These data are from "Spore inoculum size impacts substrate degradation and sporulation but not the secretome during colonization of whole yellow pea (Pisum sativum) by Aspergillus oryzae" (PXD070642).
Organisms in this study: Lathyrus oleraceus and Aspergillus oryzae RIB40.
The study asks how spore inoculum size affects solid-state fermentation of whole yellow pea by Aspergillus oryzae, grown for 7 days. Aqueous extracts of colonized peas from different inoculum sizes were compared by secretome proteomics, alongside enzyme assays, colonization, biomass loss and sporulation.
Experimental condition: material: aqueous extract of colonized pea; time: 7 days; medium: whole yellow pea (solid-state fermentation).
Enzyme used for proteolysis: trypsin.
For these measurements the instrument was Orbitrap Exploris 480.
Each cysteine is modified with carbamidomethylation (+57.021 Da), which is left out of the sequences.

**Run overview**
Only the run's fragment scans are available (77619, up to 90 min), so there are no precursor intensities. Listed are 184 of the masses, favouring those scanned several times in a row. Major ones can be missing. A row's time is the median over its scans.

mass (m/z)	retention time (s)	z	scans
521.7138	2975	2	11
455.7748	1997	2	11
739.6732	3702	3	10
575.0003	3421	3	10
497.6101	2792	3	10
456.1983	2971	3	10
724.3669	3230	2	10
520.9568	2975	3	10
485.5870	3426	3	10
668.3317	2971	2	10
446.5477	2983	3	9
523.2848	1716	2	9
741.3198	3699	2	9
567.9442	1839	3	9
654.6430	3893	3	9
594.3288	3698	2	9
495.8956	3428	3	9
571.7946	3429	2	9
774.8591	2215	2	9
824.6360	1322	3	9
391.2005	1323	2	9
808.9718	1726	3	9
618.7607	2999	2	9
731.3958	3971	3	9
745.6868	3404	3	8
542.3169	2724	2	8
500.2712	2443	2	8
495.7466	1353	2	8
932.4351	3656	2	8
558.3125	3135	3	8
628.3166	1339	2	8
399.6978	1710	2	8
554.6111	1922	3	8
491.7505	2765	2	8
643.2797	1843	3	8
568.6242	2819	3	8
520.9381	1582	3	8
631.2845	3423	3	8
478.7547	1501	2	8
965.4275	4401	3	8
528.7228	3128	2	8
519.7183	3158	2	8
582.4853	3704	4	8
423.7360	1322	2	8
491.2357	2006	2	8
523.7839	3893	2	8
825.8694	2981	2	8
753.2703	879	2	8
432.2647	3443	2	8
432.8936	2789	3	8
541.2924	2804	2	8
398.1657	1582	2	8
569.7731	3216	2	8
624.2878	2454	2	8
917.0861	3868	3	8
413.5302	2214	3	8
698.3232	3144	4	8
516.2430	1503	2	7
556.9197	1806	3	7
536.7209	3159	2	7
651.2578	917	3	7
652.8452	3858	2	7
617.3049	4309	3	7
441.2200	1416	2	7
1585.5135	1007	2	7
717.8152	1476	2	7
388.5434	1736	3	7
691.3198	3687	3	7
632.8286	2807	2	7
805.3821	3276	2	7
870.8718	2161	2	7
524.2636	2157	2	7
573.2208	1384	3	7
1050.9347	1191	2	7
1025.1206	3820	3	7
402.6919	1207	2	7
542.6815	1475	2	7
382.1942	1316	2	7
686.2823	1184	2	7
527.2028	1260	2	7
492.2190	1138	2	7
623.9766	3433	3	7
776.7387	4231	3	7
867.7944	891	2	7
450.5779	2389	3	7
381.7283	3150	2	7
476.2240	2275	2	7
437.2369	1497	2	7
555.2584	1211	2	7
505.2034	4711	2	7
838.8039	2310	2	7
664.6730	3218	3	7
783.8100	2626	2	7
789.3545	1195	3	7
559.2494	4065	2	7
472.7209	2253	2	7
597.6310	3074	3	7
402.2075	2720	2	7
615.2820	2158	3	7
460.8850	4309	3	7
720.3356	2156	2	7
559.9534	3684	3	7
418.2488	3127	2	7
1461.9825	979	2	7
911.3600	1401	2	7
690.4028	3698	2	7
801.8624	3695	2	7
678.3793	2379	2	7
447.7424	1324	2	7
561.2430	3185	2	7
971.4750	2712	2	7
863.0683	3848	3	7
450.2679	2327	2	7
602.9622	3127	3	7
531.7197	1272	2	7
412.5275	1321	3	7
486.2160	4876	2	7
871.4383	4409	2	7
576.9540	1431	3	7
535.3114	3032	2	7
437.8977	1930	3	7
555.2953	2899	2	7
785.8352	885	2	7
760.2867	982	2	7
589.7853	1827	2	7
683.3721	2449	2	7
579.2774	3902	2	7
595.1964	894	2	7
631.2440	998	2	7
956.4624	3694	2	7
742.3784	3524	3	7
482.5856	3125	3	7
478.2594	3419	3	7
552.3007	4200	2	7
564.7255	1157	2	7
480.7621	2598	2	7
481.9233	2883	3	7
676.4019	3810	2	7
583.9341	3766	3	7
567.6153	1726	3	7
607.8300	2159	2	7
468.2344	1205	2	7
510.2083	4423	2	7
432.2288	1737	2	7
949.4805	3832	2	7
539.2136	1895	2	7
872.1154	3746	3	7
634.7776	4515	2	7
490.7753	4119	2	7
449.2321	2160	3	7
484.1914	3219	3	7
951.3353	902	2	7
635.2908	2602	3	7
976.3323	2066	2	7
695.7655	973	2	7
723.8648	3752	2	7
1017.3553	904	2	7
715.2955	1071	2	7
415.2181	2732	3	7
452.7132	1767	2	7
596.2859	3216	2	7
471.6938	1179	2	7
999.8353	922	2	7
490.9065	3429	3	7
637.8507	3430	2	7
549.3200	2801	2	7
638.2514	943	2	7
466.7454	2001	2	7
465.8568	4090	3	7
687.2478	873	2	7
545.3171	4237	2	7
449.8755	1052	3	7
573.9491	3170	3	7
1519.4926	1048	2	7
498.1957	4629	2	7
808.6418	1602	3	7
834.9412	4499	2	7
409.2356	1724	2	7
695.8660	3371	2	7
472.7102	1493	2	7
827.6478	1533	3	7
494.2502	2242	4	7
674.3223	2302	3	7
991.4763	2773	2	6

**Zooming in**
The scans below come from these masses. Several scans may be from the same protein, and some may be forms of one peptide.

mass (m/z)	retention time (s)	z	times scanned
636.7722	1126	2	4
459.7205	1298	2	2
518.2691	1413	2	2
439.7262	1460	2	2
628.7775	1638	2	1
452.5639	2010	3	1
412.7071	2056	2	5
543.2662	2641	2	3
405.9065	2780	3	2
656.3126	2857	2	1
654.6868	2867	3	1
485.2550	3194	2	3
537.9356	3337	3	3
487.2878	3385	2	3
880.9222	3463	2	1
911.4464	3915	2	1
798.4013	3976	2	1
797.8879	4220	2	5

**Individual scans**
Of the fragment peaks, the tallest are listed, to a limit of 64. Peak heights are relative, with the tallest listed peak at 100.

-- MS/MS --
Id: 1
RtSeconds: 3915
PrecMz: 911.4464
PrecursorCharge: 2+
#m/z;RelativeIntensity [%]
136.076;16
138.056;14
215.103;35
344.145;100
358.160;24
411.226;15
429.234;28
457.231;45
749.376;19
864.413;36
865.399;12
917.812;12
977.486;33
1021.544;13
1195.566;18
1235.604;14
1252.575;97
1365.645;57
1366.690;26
Call: VDEIIGW[+31.9898]LDSNQTATK [90%]
Source protein: Endoplasmic reticulum chaperone BIP (AO090012000995, Q2UBH7)
Fragment annotation: {"b_2": 215.103, "b_3": 344.145, "int DEI": 358.160, "a_4": 429.234, "b_4": 457.231, "y_7": 749.376, "y_8": 864.413, "y_9": 977.486, "y_10": 1195.566, "y_11": 1252.575, "y_12": 1365.645}

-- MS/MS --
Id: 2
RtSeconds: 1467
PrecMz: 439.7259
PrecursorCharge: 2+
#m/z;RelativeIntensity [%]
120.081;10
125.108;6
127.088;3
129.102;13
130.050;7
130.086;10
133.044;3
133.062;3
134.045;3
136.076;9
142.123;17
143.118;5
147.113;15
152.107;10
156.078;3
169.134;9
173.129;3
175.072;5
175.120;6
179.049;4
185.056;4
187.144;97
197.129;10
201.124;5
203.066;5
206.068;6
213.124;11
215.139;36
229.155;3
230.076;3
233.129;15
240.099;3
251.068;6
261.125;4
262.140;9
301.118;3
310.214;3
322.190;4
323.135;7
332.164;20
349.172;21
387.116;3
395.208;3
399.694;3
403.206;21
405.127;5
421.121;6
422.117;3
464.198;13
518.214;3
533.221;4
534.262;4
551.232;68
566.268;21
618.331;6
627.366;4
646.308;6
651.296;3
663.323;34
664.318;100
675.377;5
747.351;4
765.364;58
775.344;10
Call: LTISDSDK [99%]
Source protein: Endoplasmic reticulum chaperone BIP (AO090012000995, Q2UBH7)
Fragment annotation: {"y_1-H2O": 129.102, "y_1-NH3": 130.086, "y_1": 147.113, "int IS-CO": 173.129, "int SD-CO": 175.072, "int SD-H2O": 185.056, "a_2": 187.144, "b_2-H2O": 197.129, "int IS": 201.124, "int SD": 203.066, "b_2": 215.139, "y_2": 262.140, "b_3-H2O": 310.214, "y_3": 349.172, "int SDSD": 405.127, "y_4": 464.198, "y_5-H2O": 533.221, "y_5": 551.232, "y_6-H2O": 646.308, "y_6": 664.318, "y_7-H2O": 747.351, "y_7": 765.364}

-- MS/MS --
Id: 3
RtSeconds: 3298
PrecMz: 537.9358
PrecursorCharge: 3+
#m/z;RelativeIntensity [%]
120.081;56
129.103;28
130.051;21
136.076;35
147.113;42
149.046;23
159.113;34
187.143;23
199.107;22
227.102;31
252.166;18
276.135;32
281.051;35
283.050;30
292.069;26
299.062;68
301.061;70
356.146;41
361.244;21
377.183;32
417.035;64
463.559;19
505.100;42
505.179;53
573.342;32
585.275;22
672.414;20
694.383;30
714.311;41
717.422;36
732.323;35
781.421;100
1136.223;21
Call: QFTPEEVSSM[+15.9949]VLTK [99%]
Source protein: Endoplasmic reticulum chaperone BIP (AO090012000995, Q2UBH7)
Fragment annotation: {"imm(F)": 120.081, "y_1-H2O": 129.103, "y_1": 147.113, "b_2": 276.135, "int PEE": 356.146, "y_3": 361.244, "b_3": 377.183, "y_6": 694.383, "b_6-H2O": 714.311, "b_6": 732.323, "y_7": 781.421}

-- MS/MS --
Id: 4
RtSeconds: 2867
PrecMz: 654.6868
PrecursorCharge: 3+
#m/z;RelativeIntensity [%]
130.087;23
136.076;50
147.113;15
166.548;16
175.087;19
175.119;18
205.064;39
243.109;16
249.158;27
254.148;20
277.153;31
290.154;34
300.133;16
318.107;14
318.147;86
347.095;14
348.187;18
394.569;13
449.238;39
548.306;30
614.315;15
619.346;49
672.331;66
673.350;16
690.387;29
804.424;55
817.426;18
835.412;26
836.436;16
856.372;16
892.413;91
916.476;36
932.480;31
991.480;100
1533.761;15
Call: LYIQNGQVIQNAAVTSGGK as its M+1 isotope [99%]
Source protein: Endo-beta-1,4-glucanase celB (celB, Q2TX26)
Fragment annotation: {"y_1-NH3": 130.087, "imm(Y)": 136.076, "y_1": 147.113, "int QN": 243.109, "a_2": 249.158, "b_2": 277.153, "int QNG": 300.133, "y_4": 348.187, "y_5": 449.238, "y_6": 548.306, "y_7": 619.346, "b_6-NH3": 672.331, "y_8-NH3": 673.350, "y_8": 690.387, "y_9": 804.424, "b_7": 817.426, "b_8": 916.476, "y_10": 932.480}

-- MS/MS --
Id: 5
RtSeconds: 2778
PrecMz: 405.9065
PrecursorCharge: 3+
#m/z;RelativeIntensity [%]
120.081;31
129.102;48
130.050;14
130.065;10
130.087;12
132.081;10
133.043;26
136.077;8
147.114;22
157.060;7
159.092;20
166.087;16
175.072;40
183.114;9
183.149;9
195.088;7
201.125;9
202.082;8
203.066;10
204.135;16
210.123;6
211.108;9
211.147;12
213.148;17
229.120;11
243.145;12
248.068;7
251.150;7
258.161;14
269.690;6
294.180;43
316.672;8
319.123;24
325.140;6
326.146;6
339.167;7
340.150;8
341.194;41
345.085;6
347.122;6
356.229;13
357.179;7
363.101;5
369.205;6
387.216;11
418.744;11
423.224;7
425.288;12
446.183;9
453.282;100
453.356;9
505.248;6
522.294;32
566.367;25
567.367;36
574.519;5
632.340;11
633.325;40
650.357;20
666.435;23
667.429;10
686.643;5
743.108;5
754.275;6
Call: GGKPIIQVEFK [99%]
Source protein: Endoplasmic reticulum chaperone BIP (AO090012000995, Q2UBH7)
Fragment annotation: {"imm(F)": 120.081, "y_1-H2O": 129.102, "y_1-NH3": 130.087, "y_1": 147.114, "b_3": 243.145, "y_2": 294.180, "y_5-H2O++": 316.672, "int QVE-H2O": 339.167, "int QVE": 357.179, "y_3": 423.224, "a_5": 425.288, "b_5": 453.282, "y_4": 522.294, "b_6": 566.367, "y_5-H2O": 632.340, "y_5-NH3": 633.325, "y_5": 650.357}

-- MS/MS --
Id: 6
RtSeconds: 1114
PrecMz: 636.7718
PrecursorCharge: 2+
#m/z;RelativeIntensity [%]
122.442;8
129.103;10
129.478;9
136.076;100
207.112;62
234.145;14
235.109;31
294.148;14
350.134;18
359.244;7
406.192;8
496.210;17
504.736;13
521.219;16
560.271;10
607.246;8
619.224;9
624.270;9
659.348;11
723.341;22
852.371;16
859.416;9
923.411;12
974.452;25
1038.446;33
Call: YADAEVQSDM[+15.9949]K [99%]
Source protein: Endoplasmic reticulum chaperone BIP (AO090012000995, Q2UBH7)
Fragment annotation: {"y_1-H2O": 129.103, "imm(Y)": 136.076, "a_2": 207.112, "b_2": 235.109, "y_2": 294.148, "b_3": 350.134, "y_4": 496.210, "y_5-CH4SO": 560.271, "y_5-NH3": 607.246, "y_5": 624.270, "y_6": 723.341, "y_7": 852.371, "y_8-CH4SO": 859.416, "y_8": 923.411, "y_9-CH4SO": 974.452, "y_9": 1038.446}

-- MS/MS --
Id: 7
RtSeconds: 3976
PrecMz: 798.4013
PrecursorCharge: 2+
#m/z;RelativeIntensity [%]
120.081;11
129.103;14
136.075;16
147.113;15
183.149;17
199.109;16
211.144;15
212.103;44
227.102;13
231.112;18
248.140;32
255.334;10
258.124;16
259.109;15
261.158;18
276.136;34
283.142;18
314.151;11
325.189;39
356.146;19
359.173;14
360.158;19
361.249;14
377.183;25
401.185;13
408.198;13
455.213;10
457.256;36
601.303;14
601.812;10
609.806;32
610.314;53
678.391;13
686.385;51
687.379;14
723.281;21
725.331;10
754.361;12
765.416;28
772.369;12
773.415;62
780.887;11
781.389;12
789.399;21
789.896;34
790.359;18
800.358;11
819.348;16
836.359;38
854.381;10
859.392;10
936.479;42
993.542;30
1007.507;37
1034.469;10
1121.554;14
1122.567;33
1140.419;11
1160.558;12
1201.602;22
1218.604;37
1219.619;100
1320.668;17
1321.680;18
Compared with scan 3, this peptide measures about 16.00 Da lighter. The peaks in common include that scan's b_2, b_3, y_1 and y_3. Shifted by that mass: that scan's y_6 to 678.391, y_7 to 765.416.
Call: QFTPEEVSSMVLTK [99%]
Source protein: Endoplasmic reticulum chaperone BIP (AO090012000995, Q2UBH7)
Fragment annotation: {"imm(F)": 120.081, "y_1-H2O": 129.103, "y_1": 147.113, "a_2": 248.140, "b_2-H2O": 258.124, "b_2-NH3": 259.109, "b_2": 276.136, "int PEE": 356.146, "b_3-H2O": 359.173, "b_3-NH3": 360.158, "y_3": 361.249, "b_3": 377.183, "int PEEV": 455.213, "y_11-H2O++": 601.303, "y_11-NH3++": 601.812, "y_11++": 610.314, "y_6": 678.391, "y_7": 765.416, "precursor-H2O++": 789.399, "precursor-NH3++": 789.896, "y_9": 993.542, "y_10": 1122.567, "y_11-H2O": 1201.602, "y_11": 1219.619, "y_12": 1320.668, "y_12 isotope": 1321.680}

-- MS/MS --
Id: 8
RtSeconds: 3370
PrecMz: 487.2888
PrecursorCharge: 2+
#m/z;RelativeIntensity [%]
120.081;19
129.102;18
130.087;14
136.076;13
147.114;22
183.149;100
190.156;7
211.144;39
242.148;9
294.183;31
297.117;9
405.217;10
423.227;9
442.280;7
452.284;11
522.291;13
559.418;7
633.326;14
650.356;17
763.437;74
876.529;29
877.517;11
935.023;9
Compared with scan 5, this peptide measures about 242.13 Da lighter. Recurring here: scan 5's y_1, y_2, y_3, y_4 and y_5. Shifted by that mass: that scan's b_5 to 211.144 (b_2 here).
Call: PIIQVEFK [99%]
Source protein: Endoplasmic reticulum chaperone BIP (AO090012000995, Q2UBH7)
Fragment annotation: {"imm(F)": 120.081, "y_1-H2O": 129.102, "y_1-NH3": 130.087, "y_1": 147.114, "a_2": 183.149, "b_2": 211.144, "y_2": 294.183, "y_3-H2O": 405.217, "y_3": 423.227, "b_4": 452.284, "y_4": 522.291, "y_5-NH3": 633.326, "y_5": 650.356, "y_6": 763.437, "y_7": 876.529}

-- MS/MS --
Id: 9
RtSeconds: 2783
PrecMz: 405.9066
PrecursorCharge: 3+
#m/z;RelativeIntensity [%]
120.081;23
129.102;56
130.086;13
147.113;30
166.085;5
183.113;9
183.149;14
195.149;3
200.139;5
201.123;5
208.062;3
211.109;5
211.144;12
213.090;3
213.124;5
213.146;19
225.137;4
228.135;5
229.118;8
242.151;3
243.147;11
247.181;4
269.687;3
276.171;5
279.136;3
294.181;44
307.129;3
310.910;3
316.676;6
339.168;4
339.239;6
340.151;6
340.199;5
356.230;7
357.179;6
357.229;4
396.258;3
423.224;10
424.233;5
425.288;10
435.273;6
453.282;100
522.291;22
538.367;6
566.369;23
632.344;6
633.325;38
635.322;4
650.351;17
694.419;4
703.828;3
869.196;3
Same precursor as scan 5 and at about the same time. Shared peaks include that scan's b_3, b_5, b_6, y_1, y_2, y_3, y_4 and y_5.
Call: GGKPIIQVEFK [99%]
Source protein: Endoplasmic reticulum chaperone BIP (AO090012000995, Q2UBH7)
Fragment annotation: {"imm(F)": 120.081, "y_1-H2O": 129.102, "y_1-NH3": 130.086, "y_1": 147.113, "int PI-CO": 183.149, "int QV-CO": 200.139, "int VE-CO": 201.123, "int VE-H2O": 211.109, "int PI": 211.144, "b_3-H2O": 225.137, "int QV": 228.135, "int VE": 229.118, "int IQ": 242.151, "b_3": 243.147, "y_2-H2O": 276.171, "y_2": 294.181, "y_5-H2O++": 316.676, "int QVE-H2O": 339.168, "int KPI": 339.239, "b_4": 340.199, "int QVE": 357.179, "int GKPI": 396.258, "y_3": 423.224, "a_5": 425.288, "b_5-H2O": 435.273, "b_5": 453.282, "y_4": 522.291, "a_6": 538.367, "b_6": 566.369, "y_5-H2O": 632.344, "y_5-NH3": 633.325, "y_5": 650.351, "b_7": 694.419}

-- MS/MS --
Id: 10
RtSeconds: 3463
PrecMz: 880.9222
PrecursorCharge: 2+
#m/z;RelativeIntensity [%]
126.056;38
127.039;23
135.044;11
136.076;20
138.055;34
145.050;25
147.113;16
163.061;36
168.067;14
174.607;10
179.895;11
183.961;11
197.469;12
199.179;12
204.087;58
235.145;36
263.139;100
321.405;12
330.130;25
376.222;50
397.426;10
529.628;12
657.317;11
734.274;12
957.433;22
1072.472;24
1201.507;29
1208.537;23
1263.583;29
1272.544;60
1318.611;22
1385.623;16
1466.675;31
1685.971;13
Call: VYLLAEDGENYSM[+15.9949]LK [99%]
Source protein: Endo-beta-1,4-glucanase celB (celB, Q2TX26)
Fragment annotation: {"imm(Y)": 136.076, "y_1": 147.113, "a_2": 235.145, "b_2": 263.139, "b_3": 376.222, "y_5": 657.317, "y_8": 957.433, "y_9": 1072.472, "y_10": 1201.507, "y_11-CH4SO": 1208.537, "y_11": 1272.544, "y_12": 1385.623}

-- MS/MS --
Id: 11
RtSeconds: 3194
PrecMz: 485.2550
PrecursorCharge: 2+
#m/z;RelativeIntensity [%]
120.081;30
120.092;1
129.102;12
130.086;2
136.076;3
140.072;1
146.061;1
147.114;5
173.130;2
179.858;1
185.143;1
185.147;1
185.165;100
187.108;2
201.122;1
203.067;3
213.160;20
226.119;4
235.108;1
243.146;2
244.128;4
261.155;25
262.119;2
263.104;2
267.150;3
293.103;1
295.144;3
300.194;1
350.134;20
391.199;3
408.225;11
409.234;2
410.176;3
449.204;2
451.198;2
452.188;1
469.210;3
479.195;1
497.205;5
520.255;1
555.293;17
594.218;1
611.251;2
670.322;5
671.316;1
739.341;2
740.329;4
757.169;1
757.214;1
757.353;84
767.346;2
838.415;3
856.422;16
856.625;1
Call: LVSDFFNK [99%]
Source protein: Endoplasmic reticulum chaperone BIP (AO090012000995, Q2UBH7)
Fragment annotation: {"imm(F)": 120.081, "y_1-H2O": 129.102, "y_1-NH3": 130.086, "y_1": 147.114, "a_2": 185.165, "int VS": 187.108, "int SD": 203.067, "b_2": 213.160, "int DF-CO": 235.108, "y_2-H2O": 243.146, "y_2-NH3": 244.128, "y_2": 261.155, "int FN": 262.119, "int DF": 263.104, "int FF-CO": 267.150, "int FF": 295.144, "b_3": 300.194, "int SDF": 350.134, "y_3-NH3": 391.199, "y_3": 408.225, "int VSDF": 449.204, "int SDFF": 497.205, "y_4": 555.293, "y_5": 670.322, "y_6-H2O": 739.341, "y_6-NH3": 740.329, "y_6": 757.353, "y_7-H2O": 838.415, "y_7": 856.422}

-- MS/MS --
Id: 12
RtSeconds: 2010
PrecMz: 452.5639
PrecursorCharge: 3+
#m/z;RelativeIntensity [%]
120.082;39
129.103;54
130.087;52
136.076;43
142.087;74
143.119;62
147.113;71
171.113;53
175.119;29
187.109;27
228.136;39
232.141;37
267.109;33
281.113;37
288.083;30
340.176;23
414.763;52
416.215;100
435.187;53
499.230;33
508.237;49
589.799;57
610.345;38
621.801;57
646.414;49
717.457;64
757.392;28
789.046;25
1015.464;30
Call: LGGLEEM[+15.9949]GHALGR [99%]
Source protein: Endo-beta-1,4-glucanase celB (celB, Q2TX26)
Fragment annotation: {"a_2": 143.119, "b_2": 171.113, "y_1": 175.119, "b_3": 228.136, "y_2": 232.141, "y_9-H2O++": 499.230, "y_9++": 508.237, "y_12-CH4SO++": 589.799, "y_6": 610.345, "y_12++": 621.801, "y_7": 757.392, "y_9": 1015.464}

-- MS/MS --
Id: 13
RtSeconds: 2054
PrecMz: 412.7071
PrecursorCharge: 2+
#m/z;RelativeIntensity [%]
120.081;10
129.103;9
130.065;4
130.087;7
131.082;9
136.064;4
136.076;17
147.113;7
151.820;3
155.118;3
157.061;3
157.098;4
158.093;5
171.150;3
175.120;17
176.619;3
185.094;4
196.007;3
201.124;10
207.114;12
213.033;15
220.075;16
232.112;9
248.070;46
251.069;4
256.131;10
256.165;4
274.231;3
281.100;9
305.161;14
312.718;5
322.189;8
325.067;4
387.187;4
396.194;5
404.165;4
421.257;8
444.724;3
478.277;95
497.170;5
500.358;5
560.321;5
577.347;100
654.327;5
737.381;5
Call: SCVGVFR [99%]
Source protein: Endoplasmic reticulum chaperone BIP (AO090012000995, Q2UBH7)
Fragment annotation: {"imm(F)": 120.081, "int VG-CO": 129.103, "int VG": 157.098, "y_1-NH3": 158.093, "y_1": 175.120, "a_2": 220.075, "b_2": 248.070, "int VGV": 256.165, "y_2-NH3": 305.161, "y_2": 322.189, "b_4": 404.165, "y_3": 421.257, "y_4": 478.277, "y_5-NH3": 560.321, "y_5": 577.347, "y_6": 737.381}

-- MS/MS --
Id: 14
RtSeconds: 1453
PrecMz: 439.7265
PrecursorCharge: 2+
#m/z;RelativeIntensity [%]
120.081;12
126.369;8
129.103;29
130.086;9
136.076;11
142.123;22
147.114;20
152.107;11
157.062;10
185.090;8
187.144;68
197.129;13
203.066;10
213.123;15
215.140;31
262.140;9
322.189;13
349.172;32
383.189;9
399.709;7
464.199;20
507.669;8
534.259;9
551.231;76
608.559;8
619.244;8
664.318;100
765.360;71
Same precursor as scan 2 and at about the same time. The peaks in common include that scan's b_2, y_1, y_2, y_3, y_4, y_5, y_6 and y_7.
Call: LTISDSDK [99%]
Source protein: Endoplasmic reticulum chaperone BIP (AO090012000995, Q2UBH7)
Fragment annotation: {"y_1-H2O": 129.103, "y_1-NH3": 130.086, "y_1": 147.114, "a_2": 187.144, "b_2-H2O": 197.129, "int SD": 203.066, "b_2": 215.140, "y_2": 262.140, "y_3": 349.172, "y_7++": 383.189, "y_4": 464.199, "y_5": 551.231, "y_6": 664.318, "y_7": 765.360}

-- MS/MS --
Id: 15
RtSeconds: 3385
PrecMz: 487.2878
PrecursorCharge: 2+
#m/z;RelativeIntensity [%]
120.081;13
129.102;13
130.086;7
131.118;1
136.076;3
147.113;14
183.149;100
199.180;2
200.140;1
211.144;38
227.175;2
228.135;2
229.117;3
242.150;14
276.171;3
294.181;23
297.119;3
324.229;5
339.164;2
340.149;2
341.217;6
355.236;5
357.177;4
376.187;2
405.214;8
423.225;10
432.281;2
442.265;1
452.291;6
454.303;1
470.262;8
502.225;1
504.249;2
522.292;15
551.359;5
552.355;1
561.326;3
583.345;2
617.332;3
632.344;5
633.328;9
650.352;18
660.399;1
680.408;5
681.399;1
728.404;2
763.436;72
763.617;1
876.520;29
The same precursor as scan 8 and at about the same time. Recurring here: scan 8's b_4, y_1, y_2, y_3, y_4, y_5, y_6 and y_7.
Call: PIIQVEFK [99%]
Source protein: Endoplasmic reticulum chaperone BIP (AO090012000995, Q2UBH7)
Fragment annotation: {"imm(F)": 120.081, "y_1-H2O": 129.102, "y_1-NH3": 130.086, "y_1": 147.113, "a_2": 183.149, "int II-CO": 199.180, "int QV-CO": 200.140, "b_2": 211.144, "int II": 227.175, "int QV": 228.135, "int VE": 229.117, "int IQ": 242.150, "y_2-H2O": 276.171, "y_2": 294.181, "b_3": 324.229, "int IQV": 341.217, "int IIQ": 355.236, "int QVE": 357.177, "int VEF": 376.187, "y_3-H2O": 405.214, "y_3": 423.225, "b_4": 452.291, "int IIQV": 454.303, "int IQVE": 470.262, "int QVEF": 504.249, "y_4": 522.292, "b_5": 551.359, "y_5-H2O": 632.344, "y_5-NH3": 633.328, "y_5": 650.352, "y_6": 763.436, "y_7": 876.520}

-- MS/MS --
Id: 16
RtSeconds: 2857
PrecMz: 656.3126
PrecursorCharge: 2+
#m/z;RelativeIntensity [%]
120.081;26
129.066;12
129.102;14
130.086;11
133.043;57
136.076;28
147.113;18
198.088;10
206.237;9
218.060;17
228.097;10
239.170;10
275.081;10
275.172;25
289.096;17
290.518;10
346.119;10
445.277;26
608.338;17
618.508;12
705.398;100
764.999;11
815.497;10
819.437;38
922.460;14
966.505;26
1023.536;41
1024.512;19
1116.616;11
Call: AGCGFNPYGLGAK [99%]
Source protein: Endo-beta-1,4-glucanase celB (celB, Q2TX26)
Fragment annotation: {"imm(F)": 120.081, "b_2": 129.066, "y_1-H2O": 129.102, "y_1-NH3": 130.086, "imm(C(cam))": 133.043, "imm(Y)": 136.076, "y_1": 147.113, "int GC": 218.060, "int GCG": 275.081, "y_3": 275.172, "b_3": 289.096, "b_4": 346.119, "y_5": 445.277, "y_6": 608.338, "y_7": 705.398, "y_8": 819.437, "y_9": 966.505, "y_10": 1023.536}

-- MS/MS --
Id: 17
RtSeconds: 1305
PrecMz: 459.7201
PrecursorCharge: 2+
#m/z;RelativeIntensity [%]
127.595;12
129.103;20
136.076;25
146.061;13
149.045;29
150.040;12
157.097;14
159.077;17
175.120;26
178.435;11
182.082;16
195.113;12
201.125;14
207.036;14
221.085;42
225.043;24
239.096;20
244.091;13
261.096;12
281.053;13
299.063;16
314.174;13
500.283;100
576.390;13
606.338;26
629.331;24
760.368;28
Call: GTMEPVER [98%]
Source protein: Endoplasmic reticulum chaperone BIP (AO090012000995, Q2UBH7)
Fragment annotation: {"b_2": 159.077, "y_1": 175.120, "y_4": 500.283, "y_5": 629.331, "y_6": 760.368}

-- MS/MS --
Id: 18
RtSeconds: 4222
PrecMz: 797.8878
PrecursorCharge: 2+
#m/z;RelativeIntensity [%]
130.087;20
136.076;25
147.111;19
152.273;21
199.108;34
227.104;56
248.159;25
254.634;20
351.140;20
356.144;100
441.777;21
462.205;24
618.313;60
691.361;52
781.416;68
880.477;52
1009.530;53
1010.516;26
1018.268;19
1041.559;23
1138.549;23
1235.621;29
Call: [-17.0265]-QFTPEEVSSM[+15.9949]VLTK [99%]
Source protein: Endoplasmic reticulum chaperone BIP (AO090012000995, Q2UBH7)
Fragment annotation: {"y_1-NH3": 130.087, "y_1": 147.111, "int TP": 199.108, "int PE": 227.104, "y_2": 248.159, "int PEE": 356.144, "y_11++": 618.313, "y_7": 781.416, "y_8": 880.477, "y_9": 1009.530, "y_10": 1138.549, "y_11": 1235.621}

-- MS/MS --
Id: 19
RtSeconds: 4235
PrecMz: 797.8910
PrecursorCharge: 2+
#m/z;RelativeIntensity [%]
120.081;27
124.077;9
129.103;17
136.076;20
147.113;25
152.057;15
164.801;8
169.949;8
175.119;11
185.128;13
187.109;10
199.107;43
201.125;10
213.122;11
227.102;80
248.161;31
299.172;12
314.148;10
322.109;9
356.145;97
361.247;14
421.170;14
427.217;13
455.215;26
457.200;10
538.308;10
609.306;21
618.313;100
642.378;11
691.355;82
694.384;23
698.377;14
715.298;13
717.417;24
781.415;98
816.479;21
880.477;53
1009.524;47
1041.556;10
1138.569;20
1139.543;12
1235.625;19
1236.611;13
Same precursor as scan 18 and at about the same time. The peaks in common include that scan's y_1, y_2, y_7, y_8, y_9, y_10, y_11 and y_11++.
Call: [-17.0265]-QFTPEEVSSM[+15.9949]VLTK [90%]
Source protein: Endoplasmic reticulum chaperone BIP (AO090012000995, Q2UBH7)
Fragment annotation: {"imm(F)": 120.081, "y_1-H2O": 129.103, "y_1": 147.113, "int VS": 187.109, "int TP": 199.107, "int PE": 227.102, "y_2": 248.161, "int SSM[+15.9949]": 322.109, "int PEE": 356.145, "y_3": 361.247, "int PEEV": 455.215, "y_11-H2O++": 609.306, "y_11++": 618.313, "y_6": 694.384, "b_6": 715.298, "y_7-CH4SO": 717.417, "y_7": 781.415, "y_8-CH4SO": 816.479, "y_8": 880.477, "y_9": 1009.524, "y_10": 1138.569, "y_11": 1235.625}

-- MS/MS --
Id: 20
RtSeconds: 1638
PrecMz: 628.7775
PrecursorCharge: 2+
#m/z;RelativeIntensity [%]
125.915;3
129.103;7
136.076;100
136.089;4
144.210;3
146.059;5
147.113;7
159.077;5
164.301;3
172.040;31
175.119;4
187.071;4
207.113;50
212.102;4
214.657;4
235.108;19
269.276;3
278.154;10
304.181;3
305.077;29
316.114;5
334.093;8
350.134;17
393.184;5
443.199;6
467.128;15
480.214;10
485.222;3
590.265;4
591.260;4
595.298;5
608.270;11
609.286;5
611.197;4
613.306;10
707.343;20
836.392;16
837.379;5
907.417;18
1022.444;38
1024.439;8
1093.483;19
Compared with scan 6, this peptide measures about 15.99 Da lighter. Recurring here: that scan's b_2 and b_3. Moved by the same mass: that scan's y_2 to 278.154, y_4 to 480.214, y_5 to 608.270, y_6 to 707.343, y_7 to 836.392.
Call: YADAEVQSDMK [99%]
Source protein: Endoplasmic reticulum chaperone BIP (AO090012000995, Q2UBH7)
Fragment annotation: {"y_1-H2O": 129.103, "imm(Y)": 136.076, "y_1": 147.113, "int AD-CO": 159.077, "int AD": 187.071, "a_2": 207.113, "b_2": 235.108, "y_2": 278.154, "int DAE": 316.114, "b_3": 350.134, "y_3": 393.184, "y_4": 480.214, "y_5-H2O": 590.265, "y_5": 608.270, "y_6": 707.343, "y_7": 836.392, "y_8": 907.417, "y_9": 1022.444, "y_10": 1093.483}

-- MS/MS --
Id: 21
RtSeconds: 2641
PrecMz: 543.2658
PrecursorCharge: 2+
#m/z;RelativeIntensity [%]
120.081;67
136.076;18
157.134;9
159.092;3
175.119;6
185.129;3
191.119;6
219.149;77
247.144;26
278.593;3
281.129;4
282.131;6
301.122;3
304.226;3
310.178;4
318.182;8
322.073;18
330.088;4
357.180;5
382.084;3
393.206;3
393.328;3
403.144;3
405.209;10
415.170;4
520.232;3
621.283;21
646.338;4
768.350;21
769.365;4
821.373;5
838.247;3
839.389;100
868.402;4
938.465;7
Call: FVAFTDTER [99%]
Source protein: Endoplasmic reticulum chaperone BIP (AO090012000995, Q2UBH7)
Fragment annotation: {"imm(F)": 120.081, "y_1": 175.119, "a_2": 219.149, "b_2": 247.144, "b_3": 318.182, "y_3": 405.209, "y_4": 520.232, "y_5": 621.283, "y_6": 768.350, "y_7-H2O": 821.373, "y_7": 839.389, "y_8": 938.465}

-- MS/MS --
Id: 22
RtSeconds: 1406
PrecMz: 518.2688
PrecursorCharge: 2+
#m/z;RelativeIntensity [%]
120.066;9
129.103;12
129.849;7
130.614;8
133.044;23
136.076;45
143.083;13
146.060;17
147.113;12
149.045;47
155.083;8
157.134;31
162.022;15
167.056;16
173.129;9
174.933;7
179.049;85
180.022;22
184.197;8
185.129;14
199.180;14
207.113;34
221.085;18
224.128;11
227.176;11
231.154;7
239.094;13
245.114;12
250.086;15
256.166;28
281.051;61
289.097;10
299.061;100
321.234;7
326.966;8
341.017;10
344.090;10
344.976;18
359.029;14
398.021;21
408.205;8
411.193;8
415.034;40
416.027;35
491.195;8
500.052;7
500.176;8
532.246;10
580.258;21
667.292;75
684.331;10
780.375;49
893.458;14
Call: AAILSGDSSSK [99%]
Source protein: Endoplasmic reticulum chaperone BIP (AO090012000995, Q2UBH7)
Fragment annotation: {"y_1-H2O": 129.103, "b_2": 143.083, "y_1": 147.113, "b_3": 256.166, "y_4": 408.205, "y_6": 580.258, "y_7": 667.292, "y_8": 780.375, "y_9": 893.458}

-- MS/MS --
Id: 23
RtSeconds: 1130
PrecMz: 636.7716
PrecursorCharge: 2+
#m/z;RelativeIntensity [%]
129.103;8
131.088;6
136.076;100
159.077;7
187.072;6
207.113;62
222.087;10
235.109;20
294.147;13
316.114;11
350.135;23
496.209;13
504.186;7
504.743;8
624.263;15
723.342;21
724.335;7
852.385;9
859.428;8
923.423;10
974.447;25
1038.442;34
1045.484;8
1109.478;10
The same precursor as scan 6 and at about the same time. Recurring here: that scan's b_3, y_2, y_4, y_5, y_6, y_7, y_8 and y_9.
Call: YADAEVQSDM[+15.9949]K [99%]
Source protein: Endoplasmic reticulum chaperone BIP (AO090012000995, Q2UBH7)
Fragment annotation: {"y_1-H2O": 129.103, "imm(Y)": 136.076, "int AD-CO": 159.077, "int AD": 187.072, "a_2": 207.113, "b_2": 235.109, "y_2": 294.147, "int DAE": 316.114, "b_3": 350.135, "y_4": 496.209, "y_5": 624.263, "y_6": 723.342, "y_7": 852.385, "y_8": 923.423, "y_9-CH4SO": 974.447, "y_9": 1038.442, "y_10-CH4SO": 1045.484, "y_10": 1109.478}

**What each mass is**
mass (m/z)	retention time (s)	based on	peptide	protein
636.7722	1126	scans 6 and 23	YADAEVQSDM[+15.9949]K	Endoplasmic reticulum chaperone BIP (Q2UBH7)
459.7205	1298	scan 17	GTMEPVER	Endoplasmic reticulum chaperone BIP (Q2UBH7)
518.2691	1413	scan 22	AAILSGDSSSK	Endoplasmic reticulum chaperone BIP (Q2UBH7)
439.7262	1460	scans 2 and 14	LTISDSDK	Endoplasmic reticulum chaperone BIP (Q2UBH7)
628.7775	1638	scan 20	YADAEVQSDMK	Endoplasmic reticulum chaperone BIP (Q2UBH7)
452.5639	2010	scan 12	LGGLEEM[+15.9949]GHALGR	celB
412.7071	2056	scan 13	SCVGVFR	Endoplasmic reticulum chaperone BIP (Q2UBH7)
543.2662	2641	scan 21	FVAFTDTER	Endoplasmic reticulum chaperone BIP (Q2UBH7)
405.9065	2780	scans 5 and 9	GGKPIIQVEFK	Endoplasmic reticulum chaperone BIP (Q2UBH7)
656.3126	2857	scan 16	AGCGFNPYGLGAK	celB
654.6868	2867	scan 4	LYIQNGQVIQNAAVTSGGK as its M+1 isotope	celB
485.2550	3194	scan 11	LVSDFFNK	Endoplasmic reticulum chaperone BIP (Q2UBH7)
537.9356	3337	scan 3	QFTPEEVSSM[+15.9949]VLTK	Endoplasmic reticulum chaperone BIP (Q2UBH7)
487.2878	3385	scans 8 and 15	PIIQVEFK	Endoplasmic reticulum chaperone BIP (Q2UBH7)
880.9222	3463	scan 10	VYLLAEDGENYSM[+15.9949]LK	celB
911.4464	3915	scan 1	VDEIIGW[+31.9898]LDSNQTATK	Endoplasmic reticulum chaperone BIP (Q2UBH7)
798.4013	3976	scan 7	QFTPEEVSSMVLTK	Endoplasmic reticulum chaperone BIP (Q2UBH7)
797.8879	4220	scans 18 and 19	[-17.0265]-QFTPEEVSSM[+15.9949]VLTK	Endoplasmic reticulum chaperone BIP (Q2UBH7)

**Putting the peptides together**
- Scans 1, 2, 3, 5, 6, 7, 8, 9, 11, 13, 14, 15, 17, 18, 19, 20, 21, 22 and 23: 11 peptides of Endoplasmic reticulum chaperone BIP (AO090012000995, Q2UBH7). These scans cover residues 14-20, 39-47, 76-86, 96-106, 111-124, 310-317, 347-354, 374-384, 556-563 and 570-585 of its 641 residues.
- Scans 4, 10, 12 and 16: 4 peptides of Endo-beta-1,4-glucanase celB (celB, Q2TX26). These scans cover residues 126-140, 254-266, 304-322 and 342-354 of its 416 residues.